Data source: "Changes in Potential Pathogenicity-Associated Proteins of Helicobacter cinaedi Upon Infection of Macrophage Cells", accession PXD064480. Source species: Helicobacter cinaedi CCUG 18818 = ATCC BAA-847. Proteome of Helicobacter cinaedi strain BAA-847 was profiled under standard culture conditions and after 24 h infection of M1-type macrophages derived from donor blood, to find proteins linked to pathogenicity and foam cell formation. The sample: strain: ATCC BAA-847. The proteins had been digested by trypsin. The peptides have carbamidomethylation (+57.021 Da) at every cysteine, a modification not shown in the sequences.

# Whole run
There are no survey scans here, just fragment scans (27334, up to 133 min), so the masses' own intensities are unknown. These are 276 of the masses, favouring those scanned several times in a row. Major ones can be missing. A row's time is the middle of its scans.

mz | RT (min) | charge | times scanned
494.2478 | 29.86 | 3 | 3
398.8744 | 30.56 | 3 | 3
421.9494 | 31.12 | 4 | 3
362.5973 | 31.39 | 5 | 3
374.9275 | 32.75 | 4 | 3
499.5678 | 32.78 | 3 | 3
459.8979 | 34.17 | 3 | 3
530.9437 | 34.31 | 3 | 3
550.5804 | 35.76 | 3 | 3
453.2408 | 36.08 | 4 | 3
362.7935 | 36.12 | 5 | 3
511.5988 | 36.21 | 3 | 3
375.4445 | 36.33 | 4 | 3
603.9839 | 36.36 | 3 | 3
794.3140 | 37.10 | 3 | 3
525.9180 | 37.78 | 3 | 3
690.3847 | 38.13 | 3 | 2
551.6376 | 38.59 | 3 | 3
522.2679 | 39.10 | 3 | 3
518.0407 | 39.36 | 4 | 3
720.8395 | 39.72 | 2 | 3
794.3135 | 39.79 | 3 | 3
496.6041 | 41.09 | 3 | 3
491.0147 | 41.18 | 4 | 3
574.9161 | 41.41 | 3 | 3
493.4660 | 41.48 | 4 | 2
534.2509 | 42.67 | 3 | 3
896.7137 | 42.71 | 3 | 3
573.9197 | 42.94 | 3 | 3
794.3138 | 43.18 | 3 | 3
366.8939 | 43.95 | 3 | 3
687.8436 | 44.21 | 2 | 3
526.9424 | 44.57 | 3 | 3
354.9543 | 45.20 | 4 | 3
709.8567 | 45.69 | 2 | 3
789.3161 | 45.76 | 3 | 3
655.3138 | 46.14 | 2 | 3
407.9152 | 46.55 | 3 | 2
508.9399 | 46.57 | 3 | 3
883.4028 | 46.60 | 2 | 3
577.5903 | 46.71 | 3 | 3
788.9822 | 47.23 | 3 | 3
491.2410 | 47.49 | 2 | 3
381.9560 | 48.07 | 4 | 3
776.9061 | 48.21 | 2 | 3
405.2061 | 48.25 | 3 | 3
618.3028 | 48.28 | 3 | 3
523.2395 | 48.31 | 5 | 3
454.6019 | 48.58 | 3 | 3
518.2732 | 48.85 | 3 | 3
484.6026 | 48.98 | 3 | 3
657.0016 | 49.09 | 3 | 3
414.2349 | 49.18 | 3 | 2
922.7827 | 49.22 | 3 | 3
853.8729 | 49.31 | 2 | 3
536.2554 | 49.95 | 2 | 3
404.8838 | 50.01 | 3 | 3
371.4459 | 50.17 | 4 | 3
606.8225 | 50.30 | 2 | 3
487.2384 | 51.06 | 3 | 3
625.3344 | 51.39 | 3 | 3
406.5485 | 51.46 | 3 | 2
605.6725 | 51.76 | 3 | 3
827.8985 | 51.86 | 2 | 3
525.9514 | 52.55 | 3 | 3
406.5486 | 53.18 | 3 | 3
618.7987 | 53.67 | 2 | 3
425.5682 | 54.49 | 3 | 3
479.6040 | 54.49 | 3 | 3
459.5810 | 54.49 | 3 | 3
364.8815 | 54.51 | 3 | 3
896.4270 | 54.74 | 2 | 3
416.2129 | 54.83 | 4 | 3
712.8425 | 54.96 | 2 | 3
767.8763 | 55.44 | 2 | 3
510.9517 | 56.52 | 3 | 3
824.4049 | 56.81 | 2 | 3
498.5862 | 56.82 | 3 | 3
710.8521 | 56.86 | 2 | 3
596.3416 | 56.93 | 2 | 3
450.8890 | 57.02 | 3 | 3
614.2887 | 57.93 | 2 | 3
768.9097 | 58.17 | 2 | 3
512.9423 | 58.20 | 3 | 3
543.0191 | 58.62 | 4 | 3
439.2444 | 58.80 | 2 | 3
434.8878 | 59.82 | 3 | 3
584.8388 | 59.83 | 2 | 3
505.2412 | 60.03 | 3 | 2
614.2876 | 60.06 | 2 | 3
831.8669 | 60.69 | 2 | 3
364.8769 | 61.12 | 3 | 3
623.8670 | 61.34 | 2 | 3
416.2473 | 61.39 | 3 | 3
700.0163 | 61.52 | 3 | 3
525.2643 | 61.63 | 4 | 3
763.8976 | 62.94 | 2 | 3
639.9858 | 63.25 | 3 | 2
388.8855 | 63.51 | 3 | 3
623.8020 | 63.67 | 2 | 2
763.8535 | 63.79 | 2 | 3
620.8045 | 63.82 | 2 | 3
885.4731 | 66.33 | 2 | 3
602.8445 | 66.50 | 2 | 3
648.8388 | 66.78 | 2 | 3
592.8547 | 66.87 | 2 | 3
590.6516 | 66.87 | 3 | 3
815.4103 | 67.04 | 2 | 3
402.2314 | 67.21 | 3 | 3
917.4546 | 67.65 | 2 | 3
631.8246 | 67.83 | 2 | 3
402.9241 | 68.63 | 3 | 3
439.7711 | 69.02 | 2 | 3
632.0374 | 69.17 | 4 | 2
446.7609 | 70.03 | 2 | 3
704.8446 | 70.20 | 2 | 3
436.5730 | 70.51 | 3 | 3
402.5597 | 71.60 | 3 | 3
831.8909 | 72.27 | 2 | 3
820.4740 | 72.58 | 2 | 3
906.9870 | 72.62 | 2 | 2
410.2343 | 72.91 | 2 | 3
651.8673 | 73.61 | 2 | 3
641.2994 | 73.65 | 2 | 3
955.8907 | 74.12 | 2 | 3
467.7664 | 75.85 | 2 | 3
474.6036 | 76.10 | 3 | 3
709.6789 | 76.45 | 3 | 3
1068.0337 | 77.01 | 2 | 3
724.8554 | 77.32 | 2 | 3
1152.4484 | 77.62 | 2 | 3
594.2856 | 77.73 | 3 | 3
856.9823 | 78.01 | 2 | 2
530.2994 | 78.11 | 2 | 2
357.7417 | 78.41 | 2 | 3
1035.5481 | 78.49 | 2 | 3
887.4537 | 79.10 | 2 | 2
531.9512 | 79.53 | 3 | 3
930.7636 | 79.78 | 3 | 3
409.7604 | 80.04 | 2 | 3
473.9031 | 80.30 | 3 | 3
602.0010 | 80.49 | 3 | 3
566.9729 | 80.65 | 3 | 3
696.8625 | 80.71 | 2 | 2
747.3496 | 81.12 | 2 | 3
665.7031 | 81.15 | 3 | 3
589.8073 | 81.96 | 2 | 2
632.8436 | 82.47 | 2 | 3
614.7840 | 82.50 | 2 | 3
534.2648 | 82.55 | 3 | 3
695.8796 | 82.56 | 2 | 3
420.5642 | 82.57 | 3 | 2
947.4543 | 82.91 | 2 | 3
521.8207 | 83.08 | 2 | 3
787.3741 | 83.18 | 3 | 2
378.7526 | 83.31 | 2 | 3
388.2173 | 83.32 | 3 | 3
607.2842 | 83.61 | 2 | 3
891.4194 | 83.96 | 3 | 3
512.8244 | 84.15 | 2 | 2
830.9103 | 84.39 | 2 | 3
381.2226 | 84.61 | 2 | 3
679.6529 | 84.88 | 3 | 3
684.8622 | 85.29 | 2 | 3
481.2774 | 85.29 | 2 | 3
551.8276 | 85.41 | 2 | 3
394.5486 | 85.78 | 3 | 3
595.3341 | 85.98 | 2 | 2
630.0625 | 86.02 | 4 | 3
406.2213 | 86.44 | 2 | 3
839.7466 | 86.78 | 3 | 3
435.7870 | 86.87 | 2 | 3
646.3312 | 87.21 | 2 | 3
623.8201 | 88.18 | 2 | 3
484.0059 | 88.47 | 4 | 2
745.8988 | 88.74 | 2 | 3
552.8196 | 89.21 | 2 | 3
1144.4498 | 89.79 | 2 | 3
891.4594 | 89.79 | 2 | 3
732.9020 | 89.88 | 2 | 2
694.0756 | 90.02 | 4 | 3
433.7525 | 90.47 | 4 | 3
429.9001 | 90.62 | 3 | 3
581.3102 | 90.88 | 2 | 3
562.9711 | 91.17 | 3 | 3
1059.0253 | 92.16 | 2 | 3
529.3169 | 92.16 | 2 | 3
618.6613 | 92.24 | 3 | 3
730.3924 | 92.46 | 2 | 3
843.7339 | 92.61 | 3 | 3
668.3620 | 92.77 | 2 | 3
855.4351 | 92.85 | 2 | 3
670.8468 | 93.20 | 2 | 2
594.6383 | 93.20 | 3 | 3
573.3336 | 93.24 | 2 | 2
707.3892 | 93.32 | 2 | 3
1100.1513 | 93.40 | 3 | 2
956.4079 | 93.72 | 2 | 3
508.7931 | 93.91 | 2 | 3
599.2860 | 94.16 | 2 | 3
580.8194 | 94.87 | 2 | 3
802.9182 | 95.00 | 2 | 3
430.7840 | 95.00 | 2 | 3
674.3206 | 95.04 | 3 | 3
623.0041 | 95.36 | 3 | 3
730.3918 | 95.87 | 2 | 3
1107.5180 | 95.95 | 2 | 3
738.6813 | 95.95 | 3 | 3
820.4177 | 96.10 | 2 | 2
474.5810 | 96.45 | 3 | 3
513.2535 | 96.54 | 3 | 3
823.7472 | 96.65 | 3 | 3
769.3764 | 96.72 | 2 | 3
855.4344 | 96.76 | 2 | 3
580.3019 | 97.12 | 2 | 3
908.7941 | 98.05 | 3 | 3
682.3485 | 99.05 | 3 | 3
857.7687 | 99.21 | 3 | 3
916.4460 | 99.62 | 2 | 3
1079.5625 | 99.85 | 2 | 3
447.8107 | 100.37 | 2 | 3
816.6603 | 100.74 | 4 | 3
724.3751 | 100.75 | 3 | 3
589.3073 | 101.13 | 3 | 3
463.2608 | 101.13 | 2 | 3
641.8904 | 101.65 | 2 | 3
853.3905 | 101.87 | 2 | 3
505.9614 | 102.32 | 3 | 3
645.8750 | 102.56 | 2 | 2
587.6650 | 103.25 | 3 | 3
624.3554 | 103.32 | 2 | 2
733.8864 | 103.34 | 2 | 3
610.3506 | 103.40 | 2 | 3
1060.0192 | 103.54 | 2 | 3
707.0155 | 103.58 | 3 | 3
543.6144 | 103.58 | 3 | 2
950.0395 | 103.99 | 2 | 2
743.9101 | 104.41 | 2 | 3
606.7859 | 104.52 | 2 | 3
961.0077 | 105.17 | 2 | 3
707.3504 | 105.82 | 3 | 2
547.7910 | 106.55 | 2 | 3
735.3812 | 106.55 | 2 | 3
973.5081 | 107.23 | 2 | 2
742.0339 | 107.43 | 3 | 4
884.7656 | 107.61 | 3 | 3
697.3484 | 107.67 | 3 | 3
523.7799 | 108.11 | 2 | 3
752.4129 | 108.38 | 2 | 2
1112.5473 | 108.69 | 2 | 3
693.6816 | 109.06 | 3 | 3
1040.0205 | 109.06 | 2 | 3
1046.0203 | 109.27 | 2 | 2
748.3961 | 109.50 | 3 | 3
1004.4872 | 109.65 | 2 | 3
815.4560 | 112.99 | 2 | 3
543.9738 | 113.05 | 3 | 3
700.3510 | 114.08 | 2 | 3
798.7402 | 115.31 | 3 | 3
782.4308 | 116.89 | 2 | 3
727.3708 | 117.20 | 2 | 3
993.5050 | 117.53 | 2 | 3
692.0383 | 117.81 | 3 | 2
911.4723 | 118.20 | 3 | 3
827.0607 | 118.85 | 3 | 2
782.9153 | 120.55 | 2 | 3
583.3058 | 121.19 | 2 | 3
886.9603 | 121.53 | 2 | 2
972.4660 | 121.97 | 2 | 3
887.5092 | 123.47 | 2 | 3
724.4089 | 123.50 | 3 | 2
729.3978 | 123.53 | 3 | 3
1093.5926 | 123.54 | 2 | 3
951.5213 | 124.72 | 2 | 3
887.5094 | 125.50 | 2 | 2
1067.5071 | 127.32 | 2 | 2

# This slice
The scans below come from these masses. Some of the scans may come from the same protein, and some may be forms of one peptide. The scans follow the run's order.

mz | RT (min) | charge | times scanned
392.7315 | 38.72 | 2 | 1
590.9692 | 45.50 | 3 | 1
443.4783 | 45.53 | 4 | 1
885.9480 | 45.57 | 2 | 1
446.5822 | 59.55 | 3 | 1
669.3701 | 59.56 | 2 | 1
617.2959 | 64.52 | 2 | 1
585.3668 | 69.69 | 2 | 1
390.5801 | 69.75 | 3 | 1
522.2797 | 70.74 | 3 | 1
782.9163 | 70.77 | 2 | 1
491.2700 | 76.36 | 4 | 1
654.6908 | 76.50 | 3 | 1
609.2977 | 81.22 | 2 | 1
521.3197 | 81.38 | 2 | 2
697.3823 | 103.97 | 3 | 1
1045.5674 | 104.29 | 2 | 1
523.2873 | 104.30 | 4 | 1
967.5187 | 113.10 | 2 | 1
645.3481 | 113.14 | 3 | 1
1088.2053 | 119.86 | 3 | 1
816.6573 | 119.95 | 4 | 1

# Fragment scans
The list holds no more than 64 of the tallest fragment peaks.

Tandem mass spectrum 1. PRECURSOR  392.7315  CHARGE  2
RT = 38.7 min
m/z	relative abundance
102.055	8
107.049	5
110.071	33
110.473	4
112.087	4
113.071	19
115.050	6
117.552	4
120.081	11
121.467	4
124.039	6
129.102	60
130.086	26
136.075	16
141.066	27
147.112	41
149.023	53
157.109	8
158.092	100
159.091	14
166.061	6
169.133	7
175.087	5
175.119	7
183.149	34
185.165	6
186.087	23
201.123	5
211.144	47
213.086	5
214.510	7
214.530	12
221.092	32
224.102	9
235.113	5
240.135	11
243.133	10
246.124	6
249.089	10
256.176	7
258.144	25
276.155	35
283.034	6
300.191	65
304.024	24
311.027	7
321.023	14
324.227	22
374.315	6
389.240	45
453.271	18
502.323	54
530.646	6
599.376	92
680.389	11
Likeliest peptide: NAPLLEK
Confidence: very high
Protein: Chaperone protein HtpG (htpG, A0AAI8MM16)
What each peak is: 102.055 (immonium E), 129.102 (y1-18), 130.086 (y1-17), 147.112 (y1), 158.092 (a2), 183.149 (PL-28 internal), 186.087 (b2), 211.144 (PL internal), 243.133 (LE internal), 258.144 (y2-18), 276.155 (y2), 300.191 (y5^2+), 324.227 (PLL internal), 389.240 (y3), 453.271 (PLLE internal), 502.323 (y4), 599.376 (y5)

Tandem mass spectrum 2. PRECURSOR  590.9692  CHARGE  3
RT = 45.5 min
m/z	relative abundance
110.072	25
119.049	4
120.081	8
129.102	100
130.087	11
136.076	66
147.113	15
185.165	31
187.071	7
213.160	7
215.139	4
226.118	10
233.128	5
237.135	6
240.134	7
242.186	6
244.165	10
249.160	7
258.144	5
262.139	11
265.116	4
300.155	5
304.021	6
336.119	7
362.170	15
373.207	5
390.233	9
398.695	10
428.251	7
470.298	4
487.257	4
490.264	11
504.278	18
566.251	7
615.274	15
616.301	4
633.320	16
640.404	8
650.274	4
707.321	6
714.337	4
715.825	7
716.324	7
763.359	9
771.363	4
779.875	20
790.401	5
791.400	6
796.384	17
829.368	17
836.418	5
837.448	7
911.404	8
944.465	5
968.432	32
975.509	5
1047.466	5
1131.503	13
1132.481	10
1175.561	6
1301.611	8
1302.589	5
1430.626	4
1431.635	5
Likeliest peptide: VLKEGLYGDYENKDK
Confidence: very high
Protein: Chaperone protein HtpG (htpG, A0AAI8MM16)
What each peak is: 129.102 (y1-18), 130.087 (y1-17), 136.076 (immonium Y), 147.113 (y1), 185.165 (a2), 187.071 (EG internal), 213.160 (b2), 240.134 (KE-18 internal), 242.186 (LK internal), 258.144 (KE internal), 262.139 (y2), 300.155 (EGL internal), 336.119 (YGD internal), 373.207 (y3-17), 390.233 (y3), 398.695 (y6^2+), 428.251 (LKEG internal), 470.298 (b4), 487.257 (y4-17), 504.278 (y4), 566.251 (y9^2+), 616.301 (y5-17), 633.320 (y5), 640.404 (b6), 715.825 (y12^2+), 716.324 (y12^2+ M+1), 771.363 (y13-17^2+), 779.875 (y13^2+), 796.384 (y6), 836.418 (y14^2+), 911.404 (y7), 968.432 (y8), 975.509 (b9), 1131.503 (y9), 1301.611 (y11)

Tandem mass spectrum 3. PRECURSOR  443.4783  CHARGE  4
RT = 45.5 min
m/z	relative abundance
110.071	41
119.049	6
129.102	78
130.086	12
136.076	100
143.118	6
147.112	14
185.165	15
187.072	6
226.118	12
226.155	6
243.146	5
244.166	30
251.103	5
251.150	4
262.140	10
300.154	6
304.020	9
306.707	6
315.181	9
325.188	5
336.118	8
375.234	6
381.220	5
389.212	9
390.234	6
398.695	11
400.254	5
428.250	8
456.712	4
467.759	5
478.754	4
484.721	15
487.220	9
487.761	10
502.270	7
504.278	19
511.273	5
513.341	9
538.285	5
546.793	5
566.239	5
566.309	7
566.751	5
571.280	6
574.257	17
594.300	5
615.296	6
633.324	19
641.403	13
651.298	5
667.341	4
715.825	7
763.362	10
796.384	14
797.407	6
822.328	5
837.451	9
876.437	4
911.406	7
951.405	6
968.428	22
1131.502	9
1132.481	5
Same neutral mass as scan 2, in a different charge state and at about the same time. The peaks in common include scan 2's y4, y5, y6, y6^2+, y7, y8, y9 and y12^2+.
Likeliest peptide: VLKEGLYGDYENKDK
Confidence: very high
Protein: Chaperone protein HtpG (htpG, A0AAI8MM16)
What each peak is: 129.102 (y1-18), 130.086 (y1-17), 136.076 (immonium Y), 147.112 (y1), 185.165 (a2), 262.140 (y2), 300.154 (EGL internal), 336.118 (YGD internal), 390.234 (y3), 398.695 (y6^2+), 428.250 (LKEG internal), 484.721 (y8^2+), 504.278 (y4), 633.324 (y5), 651.298 (y11^2+), 715.825 (y12^2+), 796.384 (y6), 911.406 (y7), 951.405 (y8-17), 968.428 (y8), 1131.502 (y9)

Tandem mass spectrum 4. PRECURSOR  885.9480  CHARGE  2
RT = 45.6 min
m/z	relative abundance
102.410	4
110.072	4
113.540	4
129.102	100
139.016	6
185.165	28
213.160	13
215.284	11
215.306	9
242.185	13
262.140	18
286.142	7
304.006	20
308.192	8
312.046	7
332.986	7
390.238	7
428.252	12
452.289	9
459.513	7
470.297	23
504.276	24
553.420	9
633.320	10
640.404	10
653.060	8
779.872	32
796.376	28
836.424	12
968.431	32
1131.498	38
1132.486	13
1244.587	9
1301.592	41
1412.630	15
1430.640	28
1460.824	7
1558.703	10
The same neutral mass as scan 3, at another charge and at about the same time. Shared peaks include that scan's y2, y3, y4, y5, y6, y8 and y9.
Likeliest peptide: VLKEGLYGDYENKDK
Confidence: very high
Protein: Chaperone protein HtpG (htpG, A0AAI8MM16)
What each peak is: 129.102 (y1-18), 185.165 (a2), 213.160 (b2), 242.185 (LK internal), 262.140 (y2), 390.238 (y3), 428.252 (LKEG internal), 452.289 (b4-18), 470.297 (b4), 504.276 (y4), 633.320 (y5), 640.404 (b6), 779.872 (y13^2+), 796.376 (y6), 836.424 (y14^2+), 968.431 (y8), 1131.498 (y9), 1244.587 (y10), 1301.592 (y11), 1412.630 (y12-18), 1430.640 (y12)

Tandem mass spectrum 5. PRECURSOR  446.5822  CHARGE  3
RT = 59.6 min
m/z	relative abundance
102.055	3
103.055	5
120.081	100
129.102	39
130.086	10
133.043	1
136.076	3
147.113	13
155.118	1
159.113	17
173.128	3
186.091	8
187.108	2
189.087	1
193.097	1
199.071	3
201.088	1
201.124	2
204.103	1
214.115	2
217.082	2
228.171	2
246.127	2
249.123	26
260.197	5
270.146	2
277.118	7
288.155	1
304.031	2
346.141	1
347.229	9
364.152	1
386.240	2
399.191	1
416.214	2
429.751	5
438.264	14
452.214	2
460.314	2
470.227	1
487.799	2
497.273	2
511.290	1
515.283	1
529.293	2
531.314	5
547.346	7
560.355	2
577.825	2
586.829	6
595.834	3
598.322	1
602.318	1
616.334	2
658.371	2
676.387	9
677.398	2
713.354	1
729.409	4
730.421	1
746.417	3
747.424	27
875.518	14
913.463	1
Likeliest peptide: FESVKAESISLK
Confidence: very high
Protein: Chaperone protein HtpG (htpG, A0AAI8MM16)
What each peak is: 102.055 (immonium E), 120.081 (immonium F), 129.102 (y1-18), 130.086 (y1-17), 147.113 (y1), 159.113 (SV-28 internal), 173.128 (SI-28 internal), 187.108 (SV internal), 189.087 (ES-28 internal), 199.071 (ES-18 internal), 201.088 (AE internal), 201.124 (SI internal), 217.082 (ES internal), 228.171 (VK internal), 249.123 (a2), 260.197 (y2), 270.146 (SIS-18 internal), 277.118 (b2), 288.155 (SIS internal), 346.141 (b3-18), 347.229 (y3), 364.152 (b3), 386.240 (SVKA internal), 416.214 (KAES internal), 429.751 (y8-17^2+), 438.264 (y8^2+), 460.314 (y4), 487.799 (y9^2+), 531.314 (y10^2+), 547.346 (y5), 586.829 (y11-18^2+), 595.834 (y11^2+), 658.371 (y6-18), 676.387 (y6), 729.409 (y7-18), 747.424 (y7), 875.518 (y8)

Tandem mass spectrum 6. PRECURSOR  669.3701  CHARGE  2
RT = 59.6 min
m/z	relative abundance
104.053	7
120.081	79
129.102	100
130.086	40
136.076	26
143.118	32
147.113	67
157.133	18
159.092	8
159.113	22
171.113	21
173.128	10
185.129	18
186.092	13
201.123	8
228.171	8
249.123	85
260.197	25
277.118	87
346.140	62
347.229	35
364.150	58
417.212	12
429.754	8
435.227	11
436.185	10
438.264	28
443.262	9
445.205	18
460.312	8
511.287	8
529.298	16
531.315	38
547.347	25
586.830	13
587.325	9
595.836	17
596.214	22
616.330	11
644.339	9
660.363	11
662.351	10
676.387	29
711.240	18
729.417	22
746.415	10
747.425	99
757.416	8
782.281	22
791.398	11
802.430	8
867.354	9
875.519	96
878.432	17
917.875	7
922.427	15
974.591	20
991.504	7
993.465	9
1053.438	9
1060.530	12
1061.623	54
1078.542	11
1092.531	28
The same neutral mass as scan 5, in a different charge state and at about the same time. Shared peaks include that scan's y4, y5, y6, y7, y8, y8^2+, y10^2+ and y11^2+.
Likeliest peptide: FESVKAESISLK
Confidence: very high
Protein: Chaperone protein HtpG (htpG, A0AAI8MM16)
What each peak is: 120.081 (immonium F), 129.102 (y1-18), 130.086 (y1-17), 147.113 (y1), 173.128 (SI-28 internal), 201.123 (SI internal), 228.171 (VK internal), 249.123 (a2), 260.197 (y2), 277.118 (b2), 346.140 (b3-18), 347.229 (y3), 364.150 (b3), 429.754 (y8-17^2+), 438.264 (y8^2+), 445.205 (b4-18), 460.312 (y4), 531.315 (y10^2+), 547.347 (y5), 586.830 (y11-18^2+), 587.325 (y11-17^2+), 595.836 (y11^2+), 644.339 (b6-18), 660.363 (precursor-18^2+), 662.351 (b6), 676.387 (y6), 729.417 (y7-18), 747.425 (y7), 791.398 (b7), 875.519 (y8), 878.432 (b8), 974.591 (y9), 991.504 (b9), 1060.530 (b10-18), 1061.623 (y10), 1078.542 (b10)

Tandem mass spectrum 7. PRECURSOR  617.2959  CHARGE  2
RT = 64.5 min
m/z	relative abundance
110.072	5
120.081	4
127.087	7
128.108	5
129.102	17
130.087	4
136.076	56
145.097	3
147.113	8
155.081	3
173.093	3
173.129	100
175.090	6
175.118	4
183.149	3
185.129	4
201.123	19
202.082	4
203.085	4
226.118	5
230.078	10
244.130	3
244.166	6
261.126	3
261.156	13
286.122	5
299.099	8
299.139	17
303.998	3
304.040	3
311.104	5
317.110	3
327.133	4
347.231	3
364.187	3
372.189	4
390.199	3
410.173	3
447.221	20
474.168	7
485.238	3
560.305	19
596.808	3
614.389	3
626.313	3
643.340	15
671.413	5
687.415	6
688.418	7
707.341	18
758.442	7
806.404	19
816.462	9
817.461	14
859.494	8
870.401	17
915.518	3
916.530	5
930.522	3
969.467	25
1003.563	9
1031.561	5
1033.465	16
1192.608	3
Likeliest peptide: SIYYM[+15.9949]LGENK
Confidence: very high
Protein: Chaperone protein HtpG (htpG, A0AAI8MM16)
What each peak is: 129.102 (y1-18), 130.087 (y1-17), 136.076 (immonium Y), 147.113 (y1), 173.129 (a2), 201.123 (b2), 244.130 (y2-17), 261.126 (M[+15.9949]L internal), 261.156 (y2), 299.139 (YY-28 internal), 311.104 (YM[+15.9949] internal), 327.133 (YY internal), 364.187 (b3), 372.189 (y3-18), 390.199 (y3), 447.221 (y4), 474.168 (YYM[+15.9949] internal), 560.305 (y5), 643.340 (y6-64), 707.341 (y6), 806.404 (y7-64), 870.401 (y7), 969.467 (y8-64), 1033.465 (y8)

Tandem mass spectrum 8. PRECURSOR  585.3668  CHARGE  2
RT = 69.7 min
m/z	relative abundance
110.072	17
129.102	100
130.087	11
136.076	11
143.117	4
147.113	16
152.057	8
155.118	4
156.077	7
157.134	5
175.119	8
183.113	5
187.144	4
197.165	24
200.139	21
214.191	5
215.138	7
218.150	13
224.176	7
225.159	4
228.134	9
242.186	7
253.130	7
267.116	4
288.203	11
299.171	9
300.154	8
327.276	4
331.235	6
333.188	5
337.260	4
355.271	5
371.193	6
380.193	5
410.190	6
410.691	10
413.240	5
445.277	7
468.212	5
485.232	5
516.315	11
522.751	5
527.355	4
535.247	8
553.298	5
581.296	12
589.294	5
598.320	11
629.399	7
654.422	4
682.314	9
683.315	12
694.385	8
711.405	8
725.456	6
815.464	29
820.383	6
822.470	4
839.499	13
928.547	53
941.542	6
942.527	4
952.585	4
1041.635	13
Likeliest peptide: KILGEIANIAK
Confidence: very high
Protein: Chaperone protein HtpG (htpG, A0AAI8MM16)
What each peak is: 129.102 (y1-18), 130.087 (y1-17), 147.113 (y1), 200.139 (y2-18), 214.191 (a2), 218.150 (y2), 224.176 (b2-18), 225.159 (b2-17), 242.186 (b2), 299.171 (IAN internal), 300.154 (LGE internal), 327.276 (a3), 331.235 (y3), 337.260 (b3-18), 355.271 (b3), 371.193 (GEIA internal), 413.240 (ILGE internal), 445.277 (y4), 516.315 (y5), 629.399 (y6), 654.422 (b6), 725.456 (b7), 815.464 (y8), 822.470 (b8-17), 839.499 (b8), 928.547 (y9), 952.585 (b9), 1041.635 (y10)

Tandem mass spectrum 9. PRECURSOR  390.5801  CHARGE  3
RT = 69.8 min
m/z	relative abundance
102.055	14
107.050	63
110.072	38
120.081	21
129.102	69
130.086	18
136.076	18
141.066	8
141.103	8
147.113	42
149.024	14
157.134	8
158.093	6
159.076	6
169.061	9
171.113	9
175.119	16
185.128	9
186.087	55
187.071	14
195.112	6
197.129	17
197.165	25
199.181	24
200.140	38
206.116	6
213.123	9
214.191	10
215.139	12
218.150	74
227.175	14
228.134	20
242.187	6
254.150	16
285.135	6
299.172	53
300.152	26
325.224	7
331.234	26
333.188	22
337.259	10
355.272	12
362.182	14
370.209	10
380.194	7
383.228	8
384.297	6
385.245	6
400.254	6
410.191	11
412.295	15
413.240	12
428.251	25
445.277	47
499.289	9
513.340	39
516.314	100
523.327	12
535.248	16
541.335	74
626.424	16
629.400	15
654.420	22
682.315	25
The same neutral mass as scan 8, at another charge and at about the same time. Shared peaks include that scan's b3, b6, y1, y2, y3, y4, y5 and y6.
Likeliest peptide: KILGEIANIAK
Confidence: very high
Protein: Chaperone protein HtpG (htpG, A0AAI8MM16)
What each peak is: 102.055 (immonium E), 129.102 (y1-18), 130.086 (y1-17), 147.113 (y1), 200.140 (y2-18), 214.191 (a2), 218.150 (y2), 242.187 (b2), 299.172 (IAN internal), 331.234 (y3), 337.259 (b3-18), 355.272 (b3), 370.209 (ANIA internal), 384.297 (a4), 412.295 (b4), 413.240 (ILGE internal), 428.251 (y4-17), 445.277 (y4), 499.289 (y5-17), 513.340 (a5), 516.314 (y5), 523.327 (b5-18), 541.335 (b5), 626.424 (a6), 629.400 (y6), 654.420 (b6)

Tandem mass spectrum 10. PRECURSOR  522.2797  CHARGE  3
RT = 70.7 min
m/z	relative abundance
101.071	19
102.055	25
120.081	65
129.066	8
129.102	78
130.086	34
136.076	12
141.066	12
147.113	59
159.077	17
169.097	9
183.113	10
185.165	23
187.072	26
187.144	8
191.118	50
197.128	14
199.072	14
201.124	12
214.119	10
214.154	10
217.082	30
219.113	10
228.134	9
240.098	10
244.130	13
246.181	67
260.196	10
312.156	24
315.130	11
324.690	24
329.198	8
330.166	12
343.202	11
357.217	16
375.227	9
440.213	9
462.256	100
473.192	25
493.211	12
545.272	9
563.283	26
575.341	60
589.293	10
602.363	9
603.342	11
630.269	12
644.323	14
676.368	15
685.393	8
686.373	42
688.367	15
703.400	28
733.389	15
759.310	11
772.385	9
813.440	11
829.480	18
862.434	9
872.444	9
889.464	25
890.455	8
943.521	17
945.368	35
Likeliest peptide: AFKDTLGEQISEVK
Confidence: very high
Protein: Chaperone protein HtpG (htpG, A0AAI8MM16)
What each peak is: 101.071 (immonium Q), 102.055 (immonium E), 120.081 (immonium F), 129.102 (y1-18), 130.086 (y1-17), 147.113 (y1), 159.077 (GE-28 internal), 183.113 (IS-18 internal), 187.072 (GE internal), 191.118 (a2), 199.072 (DT-18 internal), 201.124 (IS internal), 217.082 (DT internal), 219.113 (b2), 244.130 (KD internal), 246.181 (y2), 312.156 (DTL-18 internal), 315.130 (GEQ internal), 329.198 (b3-18), 330.166 (DTL internal), 343.202 (y6-18^2+), 357.217 (y3-18), 375.227 (y3), 462.256 (y4), 545.272 (b5-18), 563.283 (b5), 575.341 (y5), 676.368 (b6), 685.393 (y6-18), 686.373 (y6-17), 703.400 (y6), 733.389 (b7), 862.434 (b8), 872.444 (y8-17), 889.464 (y8)

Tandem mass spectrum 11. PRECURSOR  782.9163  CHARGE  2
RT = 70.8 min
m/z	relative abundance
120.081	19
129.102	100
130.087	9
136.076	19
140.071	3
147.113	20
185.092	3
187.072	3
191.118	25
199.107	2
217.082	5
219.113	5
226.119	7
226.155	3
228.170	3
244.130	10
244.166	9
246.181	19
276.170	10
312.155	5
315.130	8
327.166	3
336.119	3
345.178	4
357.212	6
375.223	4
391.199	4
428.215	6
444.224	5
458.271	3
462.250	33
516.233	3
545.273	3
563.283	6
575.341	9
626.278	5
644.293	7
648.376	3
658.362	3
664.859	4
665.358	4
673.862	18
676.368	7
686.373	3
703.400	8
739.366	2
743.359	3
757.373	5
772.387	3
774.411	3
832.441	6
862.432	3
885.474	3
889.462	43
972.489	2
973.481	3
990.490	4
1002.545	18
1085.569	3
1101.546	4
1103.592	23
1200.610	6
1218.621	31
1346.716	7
Same neutral mass as scan 10, at another charge and at about the same time. Shared peaks include scan 10's b6, b8, y1, y2, y3, y5, y6 and y8.
Likeliest peptide: AFKDTLGEQISEVK
Confidence: very high
Protein: Chaperone protein HtpG (htpG, A0AAI8MM16)
What each peak is: 120.081 (immonium F), 129.102 (y1-18), 130.087 (y1-17), 147.113 (y1), 187.072 (GE internal), 191.118 (a2), 217.082 (DT internal), 219.113 (b2), 228.170 (y2-18), 244.130 (KD internal), 246.181 (y2), 276.170 (FK internal), 315.130 (GEQ internal), 327.166 (KDT-18 internal), 345.178 (KDT internal), 357.212 (y3-18), 375.223 (y3), 391.199 (FKD internal), 428.215 (LGEQ internal), 444.224 (b4-18), 545.273 (b5-18), 563.283 (b5), 575.341 (y5), 648.376 (a6), 658.362 (b6-18), 664.859 (y12-18^2+), 665.358 (y12-18^2+ M+1), 673.862 (y12^2+), 676.368 (b6), 686.373 (y6-17), 703.400 (y6), 832.441 (y7), 862.432 (b8), 889.462 (y8), 990.490 (b9), 1002.545 (y9), 1085.569 (b10-18), 1200.610 (y11-18), 1218.621 (y11), 1346.716 (y12)

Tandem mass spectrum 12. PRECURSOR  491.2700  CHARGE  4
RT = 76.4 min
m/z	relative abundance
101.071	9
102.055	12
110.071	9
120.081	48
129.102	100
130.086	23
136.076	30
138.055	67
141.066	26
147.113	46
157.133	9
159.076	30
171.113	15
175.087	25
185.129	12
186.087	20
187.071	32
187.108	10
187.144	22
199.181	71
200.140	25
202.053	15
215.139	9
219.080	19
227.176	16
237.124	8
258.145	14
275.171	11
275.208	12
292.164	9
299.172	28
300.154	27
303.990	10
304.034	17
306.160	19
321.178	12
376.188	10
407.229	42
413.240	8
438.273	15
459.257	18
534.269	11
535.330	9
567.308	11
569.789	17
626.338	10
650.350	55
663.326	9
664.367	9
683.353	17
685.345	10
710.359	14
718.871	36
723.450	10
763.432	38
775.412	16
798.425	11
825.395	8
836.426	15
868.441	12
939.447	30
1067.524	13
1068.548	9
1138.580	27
Likeliest peptide: ILGEIANIAKNEEEYKK
Confidence: very high
Protein: Chaperone protein HtpG (htpG, A0AAI8MM16)
What each peak is: 102.055 (immonium E), 129.102 (y1-18), 130.086 (y1-17), 136.076 (immonium Y), 147.113 (y1), 199.181 (a2), 227.176 (b2), 275.208 (y2), 299.172 (IAN internal), 300.154 (LGE internal), 413.240 (b4), 438.273 (y3), 534.269 (y8^2+), 567.308 (y4), 569.789 (y9^2+), 626.338 (y10^2+), 683.353 (y11^2+), 710.359 (y12-17^2+), 718.871 (y12^2+), 775.412 (y13^2+), 825.395 (y6), 868.441 (y15^2+), 939.447 (y7), 1067.524 (y8), 1138.580 (y9)

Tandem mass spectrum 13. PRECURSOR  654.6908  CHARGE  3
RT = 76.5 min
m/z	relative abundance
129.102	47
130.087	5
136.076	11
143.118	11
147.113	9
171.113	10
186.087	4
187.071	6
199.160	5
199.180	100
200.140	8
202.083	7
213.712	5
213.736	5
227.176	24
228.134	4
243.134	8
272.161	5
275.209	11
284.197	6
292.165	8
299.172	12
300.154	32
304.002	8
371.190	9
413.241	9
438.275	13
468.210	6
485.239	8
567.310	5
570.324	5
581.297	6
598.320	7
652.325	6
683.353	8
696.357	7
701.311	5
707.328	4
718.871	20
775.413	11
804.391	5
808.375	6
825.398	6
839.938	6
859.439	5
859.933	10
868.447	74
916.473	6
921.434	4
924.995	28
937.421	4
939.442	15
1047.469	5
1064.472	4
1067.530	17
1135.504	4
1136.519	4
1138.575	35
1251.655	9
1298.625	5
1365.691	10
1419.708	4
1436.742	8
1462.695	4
The same neutral mass as scan 12, in a different charge state and at about the same time. Shared peaks include scan 12's y6, y7, y8, y9, y11^2+, y12^2+, y13^2+ and y15^2+.
Likeliest peptide: ILGEIANIAKNEEEYKK
Confidence: very high
Protein: Chaperone protein HtpG (htpG, A0AAI8MM16)
What each peak is: 129.102 (y1-18), 130.087 (y1-17), 136.076 (immonium Y), 143.118 (LG-28 internal), 147.113 (y1), 171.113 (LG internal), 186.087 (AN internal), 187.071 (GE internal), 199.180 (a2), 200.140 (AK internal), 227.176 (b2), 228.134 (NI internal), 243.134 (EI internal), 275.209 (y2), 284.197 (b3), 292.165 (YK internal), 299.172 (IAN internal), 300.154 (LGE internal), 371.190 (GEIA internal), 413.241 (b4), 438.275 (y3), 567.310 (y4), 683.353 (y11^2+), 696.357 (y5), 718.871 (y12^2+), 775.413 (y13^2+), 808.375 (y6-17), 825.398 (y6), 839.938 (y14^2+), 859.439 (y15-18^2+), 859.933 (y15-17^2+), 868.447 (y15^2+), 916.473 (y16-17^2+), 921.434 (y7-18), 924.995 (y16^2+), 939.442 (y7), 1067.530 (y8), 1138.575 (y9), 1251.655 (y10), 1365.691 (y11), 1419.708 (y12-17), 1436.742 (y12)

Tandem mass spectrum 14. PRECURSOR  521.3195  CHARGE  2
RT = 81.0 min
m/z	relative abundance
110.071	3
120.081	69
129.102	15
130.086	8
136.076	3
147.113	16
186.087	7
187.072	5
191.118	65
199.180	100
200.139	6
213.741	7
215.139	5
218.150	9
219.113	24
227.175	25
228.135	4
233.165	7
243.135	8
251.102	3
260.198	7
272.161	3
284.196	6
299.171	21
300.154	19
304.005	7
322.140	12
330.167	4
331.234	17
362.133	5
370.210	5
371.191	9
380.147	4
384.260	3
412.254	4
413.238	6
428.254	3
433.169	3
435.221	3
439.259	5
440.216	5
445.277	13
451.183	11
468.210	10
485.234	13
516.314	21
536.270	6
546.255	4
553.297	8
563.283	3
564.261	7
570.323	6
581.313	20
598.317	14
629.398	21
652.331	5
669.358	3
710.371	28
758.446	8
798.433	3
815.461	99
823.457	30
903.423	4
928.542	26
Compared with scan 9, the neutral mass is about 128.09 Da lighter. Shared peaks include scan 9's y1, y2, y3, y4, y5 and y6. Shifted by that mass: that scan's b3 to 227.175 (b2 here), b4 to 284.196 (b3 here), b5 to 413.238 (b4 here).
Likeliest peptide: ILGEIANIAK
Confidence: very high
Protein: Chaperone protein HtpG (htpG, A0AAI8MM16)
What each peak is: 129.102 (y1-18), 130.086 (y1-17), 147.113 (y1), 186.087 (AN internal), 187.072 (GE internal), 199.180 (a2), 200.139 (y2-18), 215.139 (EI-28 internal), 218.150 (y2), 227.175 (b2), 228.135 (NI internal), 243.135 (EI internal), 284.196 (b3), 299.171 (IAN internal), 300.154 (LGE internal), 331.234 (y3), 370.210 (ANIA internal), 371.191 (GEIA internal), 412.254 (IANI internal), 413.238 (b4), 428.254 (y4-17), 445.277 (y4), 516.314 (y5), 629.398 (y6), 758.446 (y7), 798.433 (y8-17), 815.461 (y8), 928.542 (y9)

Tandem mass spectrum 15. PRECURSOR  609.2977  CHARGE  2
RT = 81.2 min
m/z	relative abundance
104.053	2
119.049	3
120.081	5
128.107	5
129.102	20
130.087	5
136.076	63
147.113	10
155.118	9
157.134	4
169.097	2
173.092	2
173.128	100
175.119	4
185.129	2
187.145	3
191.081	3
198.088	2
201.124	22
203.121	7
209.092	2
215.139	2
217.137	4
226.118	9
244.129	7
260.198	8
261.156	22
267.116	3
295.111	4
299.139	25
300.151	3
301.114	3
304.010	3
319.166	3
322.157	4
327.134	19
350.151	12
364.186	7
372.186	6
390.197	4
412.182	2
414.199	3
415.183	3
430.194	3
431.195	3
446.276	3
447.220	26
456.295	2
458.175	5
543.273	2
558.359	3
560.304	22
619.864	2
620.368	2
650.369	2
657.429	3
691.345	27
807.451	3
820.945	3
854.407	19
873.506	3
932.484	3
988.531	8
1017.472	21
Relative to scan 7, the neutral mass is about 16.00 Da lighter. Shared peaks include scan 7's b2, b3, y1, y2, y3, y4 and y5. Moved by the same mass: scan 7's y6 to 691.345, y7 to 854.407, y8 to 1017.472.
Likeliest peptide: SIYYMLGENK
Confidence: very high
Protein: Chaperone protein HtpG (htpG, A0AAI8MM16)
What each peak is: 104.053 (immonium M), 129.102 (y1-18), 130.087 (y1-17), 136.076 (immonium Y), 147.113 (y1), 173.128 (a2), 201.124 (b2), 244.129 (y2-17), 261.156 (y2), 267.116 (YM-28 internal), 295.111 (YM internal), 299.139 (YY-28 internal), 301.114 (GEN internal), 327.134 (YY internal), 364.186 (b3), 372.186 (y3-18), 390.197 (y3), 414.199 (LGEN internal), 430.194 (y4-17), 431.195 (MLGE internal), 447.220 (y4), 458.175 (YYM internal), 543.273 (y5-17), 560.304 (y5), 691.345 (y6), 854.407 (y7), 1017.472 (y8)
Probable second peptide in the scan: VMDSEVGQILK (2+), giving 260.198 (y2), 558.359 (y5), 657.429 (y6), 873.506 (y8), 988.531 (y9)

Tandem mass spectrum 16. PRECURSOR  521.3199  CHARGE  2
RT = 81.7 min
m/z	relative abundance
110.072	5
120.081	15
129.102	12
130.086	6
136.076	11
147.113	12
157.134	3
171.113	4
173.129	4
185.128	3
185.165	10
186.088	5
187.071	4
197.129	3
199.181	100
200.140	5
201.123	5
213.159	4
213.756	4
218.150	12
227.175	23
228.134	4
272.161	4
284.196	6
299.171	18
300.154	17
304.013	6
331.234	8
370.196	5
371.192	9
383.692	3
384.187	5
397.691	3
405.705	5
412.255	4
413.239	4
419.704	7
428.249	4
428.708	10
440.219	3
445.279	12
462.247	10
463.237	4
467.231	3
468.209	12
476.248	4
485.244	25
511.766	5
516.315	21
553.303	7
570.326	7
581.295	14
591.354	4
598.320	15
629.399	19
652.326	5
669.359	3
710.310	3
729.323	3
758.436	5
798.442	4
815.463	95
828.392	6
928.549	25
The same precursor as scan 14. Shared peaks include scan 14's y2, y3, y4, y5, y6, y7, y8 and y9.
Likeliest peptide: ILGEIANIAK
Confidence: very high
Protein: Chaperone protein HtpG (htpG, A0AAI8MM16)
What each peak is: 129.102 (y1-18), 130.086 (y1-17), 147.113 (y1), 157.134 (IA-28 internal), 171.113 (LG internal), 185.128 (IA internal), 186.088 (AN internal), 187.071 (GE internal), 199.181 (a2), 200.140 (y2-18), 201.123 (y2-17), 218.150 (y2), 227.175 (b2), 228.134 (NI internal), 284.196 (b3), 299.171 (IAN internal), 300.154 (LGE internal), 331.234 (y3), 371.192 (GEIA internal), 412.255 (IANI internal), 413.239 (b4), 428.249 (y4-17), 445.279 (y4), 516.315 (y5), 629.399 (y6), 758.436 (y7), 798.442 (y8-17), 815.463 (y8), 928.549 (y9)

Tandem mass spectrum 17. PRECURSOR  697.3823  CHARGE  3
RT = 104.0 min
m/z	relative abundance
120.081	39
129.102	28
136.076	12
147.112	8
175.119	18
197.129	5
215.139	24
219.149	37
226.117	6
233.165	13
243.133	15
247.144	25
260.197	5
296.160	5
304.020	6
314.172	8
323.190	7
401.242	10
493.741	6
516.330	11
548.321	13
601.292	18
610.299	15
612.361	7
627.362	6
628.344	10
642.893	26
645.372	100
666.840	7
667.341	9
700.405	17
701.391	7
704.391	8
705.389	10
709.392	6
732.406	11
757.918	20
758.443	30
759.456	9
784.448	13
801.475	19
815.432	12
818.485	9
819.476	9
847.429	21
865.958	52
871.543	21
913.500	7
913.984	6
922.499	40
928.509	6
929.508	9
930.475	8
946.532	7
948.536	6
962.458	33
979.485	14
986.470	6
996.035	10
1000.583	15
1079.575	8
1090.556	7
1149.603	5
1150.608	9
Likeliest peptide: RVFITDDDKELLPPYLR
Confidence: very high
Protein: Chaperone protein HtpG (htpG, A0AAI8MM16)
What each peak is: 120.081 (b2-17^2+), 136.076 (immonium Y), 175.119 (y1), 323.190 (y5^2+), 516.330 (b4), 548.321 (y4), 601.292 (b10-18^2+), 610.299 (b10^2+), 628.344 (y5-17), 645.372 (y5), 666.840 (b11^2+), 667.341 (b11^2+ M+1), 732.406 (b6), 847.429 (b7), 871.543 (y7), 962.458 (b8), 1000.583 (y8), 1090.556 (b9)

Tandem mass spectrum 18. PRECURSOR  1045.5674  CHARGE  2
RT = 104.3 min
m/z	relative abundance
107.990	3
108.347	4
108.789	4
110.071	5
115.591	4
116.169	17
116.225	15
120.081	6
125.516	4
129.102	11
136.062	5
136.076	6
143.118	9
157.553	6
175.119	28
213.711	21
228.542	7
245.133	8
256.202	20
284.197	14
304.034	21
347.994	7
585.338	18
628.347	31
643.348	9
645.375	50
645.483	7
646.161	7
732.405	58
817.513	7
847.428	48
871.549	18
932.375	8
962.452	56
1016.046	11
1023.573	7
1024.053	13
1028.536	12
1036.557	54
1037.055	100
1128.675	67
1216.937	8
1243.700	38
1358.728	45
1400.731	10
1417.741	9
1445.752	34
The same neutral mass as scan 17, in a different charge state and at about the same time. Recurring here: scan 17's b6, b7, b8, y1, y5 and y7.
Likeliest peptide: RVFITDDDKELLPPYLR
Confidence: high
Protein: Chaperone protein HtpG (htpG, A0AAI8MM16)
What each peak is: 120.081 (immonium F), 136.076 (immonium Y), 175.119 (y1), 628.347 (y5-17), 645.375 (y5), 732.405 (b6), 847.428 (b7), 871.549 (y7), 962.452 (b8), 1036.557 (precursor-18^2+), 1037.055 (precursor-17^2+), 1128.675 (y9), 1243.700 (y10), 1358.728 (y11), 1445.752 (b12)

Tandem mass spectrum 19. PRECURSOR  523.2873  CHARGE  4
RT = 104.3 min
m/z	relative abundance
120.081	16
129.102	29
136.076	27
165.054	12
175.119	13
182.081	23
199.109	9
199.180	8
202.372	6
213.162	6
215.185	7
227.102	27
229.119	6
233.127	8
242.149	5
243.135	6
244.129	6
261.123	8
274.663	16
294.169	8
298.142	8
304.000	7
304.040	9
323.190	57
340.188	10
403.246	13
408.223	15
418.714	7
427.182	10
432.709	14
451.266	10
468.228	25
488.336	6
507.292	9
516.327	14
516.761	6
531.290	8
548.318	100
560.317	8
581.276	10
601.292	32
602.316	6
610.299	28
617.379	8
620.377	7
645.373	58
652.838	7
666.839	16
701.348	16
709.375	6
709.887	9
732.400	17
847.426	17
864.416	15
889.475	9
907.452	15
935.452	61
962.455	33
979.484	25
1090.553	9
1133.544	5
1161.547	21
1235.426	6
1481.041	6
The same neutral mass as scan 18, at another charge and at about the same time. The peaks in common include scan 18's b6, b7, b8, y1 and y5.
Likeliest peptide: RVFITDDDKELLPPYLR
Confidence: very high
Protein: Chaperone protein HtpG (htpG, A0AAI8MM16)
What each peak is: 120.081 (b2-17^2+), 136.076 (immonium Y), 175.119 (y1), 233.127 (PY-28 internal), 243.135 (EL internal), 244.129 (DK internal), 261.123 (PY internal), 274.663 (y4^2+), 323.190 (y5^2+), 403.246 (b3), 451.266 (y3), 488.336 (a4), 516.327 (b4), 531.290 (y4-17), 548.318 (y4), 601.292 (b10-18^2+), 610.299 (b10^2+), 617.379 (b5), 645.373 (y5), 666.839 (b11^2+), 732.400 (b6), 847.426 (b7), 962.455 (b8), 1090.553 (b9)

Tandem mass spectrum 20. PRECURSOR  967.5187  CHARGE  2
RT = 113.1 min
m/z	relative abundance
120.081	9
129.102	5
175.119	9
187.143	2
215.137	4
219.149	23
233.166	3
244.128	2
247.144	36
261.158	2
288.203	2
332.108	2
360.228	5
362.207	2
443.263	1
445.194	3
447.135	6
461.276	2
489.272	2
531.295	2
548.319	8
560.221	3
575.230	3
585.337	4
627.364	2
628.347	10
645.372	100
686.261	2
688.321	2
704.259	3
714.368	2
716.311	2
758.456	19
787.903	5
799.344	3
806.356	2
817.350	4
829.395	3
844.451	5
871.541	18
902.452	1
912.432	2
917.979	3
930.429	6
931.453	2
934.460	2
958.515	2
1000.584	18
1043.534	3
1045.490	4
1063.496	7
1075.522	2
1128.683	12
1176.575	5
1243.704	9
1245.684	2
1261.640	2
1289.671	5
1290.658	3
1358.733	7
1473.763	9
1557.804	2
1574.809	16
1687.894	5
Compared with scan 19, this peptide measures about 156.10 Da lighter. The peaks in common include that scan's y1, y4 and y5. Moved by the same mass: that scan's b3 to 247.144 (b2 here), b4 to 360.228 (b3 here), b5 to 461.276 (b4 here), b8 to 806.356 (b7 here), b9 to 934.460 (b8 here).
Likeliest peptide: VFITDDDKELLPPYLR
Confidence: very high
Protein: Chaperone protein HtpG (htpG, A0AAI8MM16)
What each peak is: 120.081 (immonium F), 175.119 (y1), 187.143 (IT-28 internal), 215.137 (IT internal), 219.149 (a2), 233.166 (FI-28 internal), 244.128 (DK internal), 247.144 (b2), 261.158 (FI internal), 288.203 (y2), 332.108 (TDD internal), 360.228 (b3), 362.207 (FIT internal), 443.263 (b4-18), 445.194 (ITDD internal), 447.135 (TDDD internal), 461.276 (b4), 531.295 (y4-17), 548.319 (y4), 628.347 (y5-17), 645.372 (y5), 758.456 (y6), 787.903 (y13^2+), 806.356 (b7), 844.451 (y14^2+), 871.541 (y7), 917.979 (y15^2+), 934.460 (b8), 958.515 (precursor-18^2+), 1000.584 (y8), 1045.490 (b9-18), 1063.496 (b9), 1128.683 (y9), 1176.575 (b10), 1243.704 (y10), 1289.671 (b11), 1358.733 (y11), 1473.763 (y12), 1574.809 (y13), 1687.894 (y14)

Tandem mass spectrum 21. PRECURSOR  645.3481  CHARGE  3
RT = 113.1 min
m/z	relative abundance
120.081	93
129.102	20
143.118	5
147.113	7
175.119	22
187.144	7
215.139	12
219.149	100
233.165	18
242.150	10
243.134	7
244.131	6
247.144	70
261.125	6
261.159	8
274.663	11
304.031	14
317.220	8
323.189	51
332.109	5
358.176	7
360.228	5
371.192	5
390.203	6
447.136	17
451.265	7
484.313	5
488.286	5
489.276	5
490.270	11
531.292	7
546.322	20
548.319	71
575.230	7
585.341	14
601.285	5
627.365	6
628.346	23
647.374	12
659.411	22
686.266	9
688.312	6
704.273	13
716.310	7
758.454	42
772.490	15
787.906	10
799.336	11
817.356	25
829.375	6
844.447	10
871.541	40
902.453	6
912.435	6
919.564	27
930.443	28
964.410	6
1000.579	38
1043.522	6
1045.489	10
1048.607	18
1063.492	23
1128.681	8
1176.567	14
Same neutral mass as scan 20, at another charge and at about the same time. The peaks in common include that scan's y1, y4, y6, y7, y8, y9, y13^2+ and y14^2+.
Likeliest peptide: VFITDDDKELLPPYLR
Confidence: very high
Protein: Chaperone protein HtpG (htpG, A0AAI8MM16)
What each peak is: 120.081 (immonium F), 175.119 (y1), 187.144 (IT-28 internal), 215.139 (IT internal), 219.149 (a2), 233.165 (FI-28 internal), 243.134 (EL internal), 244.131 (DK internal), 247.144 (b2), 261.125 (PY internal), 261.159 (FI internal), 274.663 (y4^2+), 323.189 (y5^2+), 332.109 (TDD internal), 358.176 (PPY internal), 360.228 (b3), 447.136 (TDDD internal), 451.265 (y3), 484.313 (KELL internal), 531.292 (y4-17), 548.319 (y4), 628.346 (y5-17), 758.454 (y6), 787.906 (y13^2+), 844.447 (y14^2+), 871.541 (y7), 1000.579 (y8), 1045.489 (b9-18), 1063.492 (b9), 1128.681 (y9), 1176.567 (b10)
Probable second peptide in the scan: AGIEFILTQAVK (2+), giving 147.113 (y1), 242.150 (b3), 317.220 (y3), 371.192 (b4), 546.322 (y5), 659.411 (y6), 772.490 (y7), 919.564 (y8), 1048.607 (y9)

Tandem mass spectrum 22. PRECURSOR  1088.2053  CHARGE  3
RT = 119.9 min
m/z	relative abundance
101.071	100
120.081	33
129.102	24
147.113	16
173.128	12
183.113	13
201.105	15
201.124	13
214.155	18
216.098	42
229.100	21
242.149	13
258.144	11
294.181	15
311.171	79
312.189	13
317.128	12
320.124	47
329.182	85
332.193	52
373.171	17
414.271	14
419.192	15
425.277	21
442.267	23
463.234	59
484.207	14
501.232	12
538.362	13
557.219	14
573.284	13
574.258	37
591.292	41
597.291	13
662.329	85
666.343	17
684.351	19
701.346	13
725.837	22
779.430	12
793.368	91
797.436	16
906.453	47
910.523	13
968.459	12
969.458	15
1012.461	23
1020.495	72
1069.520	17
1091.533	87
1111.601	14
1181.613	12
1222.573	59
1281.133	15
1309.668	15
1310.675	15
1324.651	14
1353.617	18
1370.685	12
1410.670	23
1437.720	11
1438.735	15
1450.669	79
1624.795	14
Likeliest peptide: LSQLGDSPITLIKEDSNPMMANLMAQMGQK at M+1
Confidence: very high
Protein: Chaperone protein HtpG (htpG, A0AAI8MM16)
What each peak is: 101.071 (immonium Q), 129.102 (y1-18), 147.113 (y1), 173.128 (a2), 183.113 (b2-18), 201.105 (PM-28 internal), 201.124 (b2), 214.155 (QL-28 internal), 216.098 (SQ internal), 229.100 (PM internal), 242.149 (QL internal), 258.144 (y2-17), 294.181 (PIT-18 internal), 311.171 (b3-18), 312.189 (PIT internal), 317.128 (MAN internal), 329.182 (b3), 332.193 (y3), 373.171 (KED internal), 414.271 (a4), 425.277 (PITL internal), 442.267 (b4), 463.234 (y4), 538.362 (PITLI internal), 591.292 (y5), 597.291 (b6-17), 662.329 (y6), 701.346 (b7), 725.837 (y13^2+), 793.368 (y7), 906.453 (y8), 1012.461 (y18^2+), 1020.495 (y9), 1091.533 (y10), 1222.573 (y11), 1281.133 (y23^2+), 1324.651 (y24^2+), 1353.617 (y12), 1410.670 (y26^2+), 1450.669 (y13)

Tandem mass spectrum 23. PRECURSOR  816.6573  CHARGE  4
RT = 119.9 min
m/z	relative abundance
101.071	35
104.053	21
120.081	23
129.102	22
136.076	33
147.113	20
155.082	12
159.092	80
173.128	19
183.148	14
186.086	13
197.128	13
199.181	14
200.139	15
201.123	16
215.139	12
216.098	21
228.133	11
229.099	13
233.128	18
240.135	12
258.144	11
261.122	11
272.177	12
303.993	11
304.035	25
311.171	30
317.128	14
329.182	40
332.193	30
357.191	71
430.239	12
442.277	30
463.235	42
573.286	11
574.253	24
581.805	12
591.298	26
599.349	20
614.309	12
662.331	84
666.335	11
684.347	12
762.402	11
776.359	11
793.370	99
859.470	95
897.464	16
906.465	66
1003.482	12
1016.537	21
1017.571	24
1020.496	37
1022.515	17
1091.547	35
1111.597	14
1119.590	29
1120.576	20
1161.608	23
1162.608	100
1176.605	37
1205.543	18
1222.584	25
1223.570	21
Likeliest peptide: LSQLGDSPITLIKEDSNPMMANLMAQMGQK at M+2
Confidence: high
Protein: Chaperone protein HtpG (htpG, A0AAI8MM16)
What each peak is: 101.071 (immonium Q), 104.053 (immonium M), 129.102 (y1-18), 147.113 (y1), 173.128 (a2), 201.123 (b2), 258.144 (y2-17), 311.171 (b3-18), 317.128 (MAN internal), 329.182 (b3), 332.193 (y3), 463.235 (y4), 591.298 (y5), 614.309 (b6), 662.331 (y6), 793.370 (y7), 897.464 (b17-18^2+), 906.465 (y8), 1003.482 (y9-17), 1020.496 (y9), 1091.547 (y10), 1205.543 (y11-17), 1222.584 (y11)

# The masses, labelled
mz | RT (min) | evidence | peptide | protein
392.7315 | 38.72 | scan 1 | NAPLLEK | htpG
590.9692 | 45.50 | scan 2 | VLKEGLYGDYENKDK | htpG
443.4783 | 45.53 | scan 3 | VLKEGLYGDYENKDK | htpG
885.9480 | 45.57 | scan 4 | VLKEGLYGDYENKDK | htpG
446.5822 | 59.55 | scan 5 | FESVKAESISLK | htpG
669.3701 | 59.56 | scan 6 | FESVKAESISLK | htpG
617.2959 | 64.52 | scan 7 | SIYYM[+15.9949]LGENK | htpG
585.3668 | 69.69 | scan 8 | KILGEIANIAK | htpG
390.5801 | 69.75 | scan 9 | KILGEIANIAK | htpG
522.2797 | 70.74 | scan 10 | AFKDTLGEQISEVK | htpG
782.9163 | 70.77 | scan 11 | AFKDTLGEQISEVK | htpG
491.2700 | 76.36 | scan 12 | ILGEIANIAKNEEEYKK | htpG
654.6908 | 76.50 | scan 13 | ILGEIANIAKNEEEYKK | htpG
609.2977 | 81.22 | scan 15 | SIYYMLGENK | htpG
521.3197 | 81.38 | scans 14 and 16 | ILGEIANIAK | htpG
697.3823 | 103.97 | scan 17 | RVFITDDDKELLPPYLR | htpG
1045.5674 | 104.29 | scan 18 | RVFITDDDKELLPPYLR | htpG
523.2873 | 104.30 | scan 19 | RVFITDDDKELLPPYLR | htpG
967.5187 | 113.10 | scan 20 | VFITDDDKELLPPYLR | htpG
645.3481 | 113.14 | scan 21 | VFITDDDKELLPPYLR | htpG
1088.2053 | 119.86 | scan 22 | LSQLGDSPITLIKEDSNPMMANLMAQMGQK at M+1 | htpG
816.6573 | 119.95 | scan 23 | LSQLGDSPITLIKEDSNPMMANLMAQMGQK at M+2 | htpG

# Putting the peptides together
- Scans 1, 2, 3, 4, 5, 6, 7, 8, 9, 10, 11, 12, 13, 14, 15, 16, 17, 18, 19, 20, 21, 22 and 23: 11 peptides of Chaperone protein HtpG (htpG, A0AAI8MM16). These scans cover residues 312-328, 364-381, 389-403, 410-421, 433-442, 447-453 and 515-558 of its 623 residues.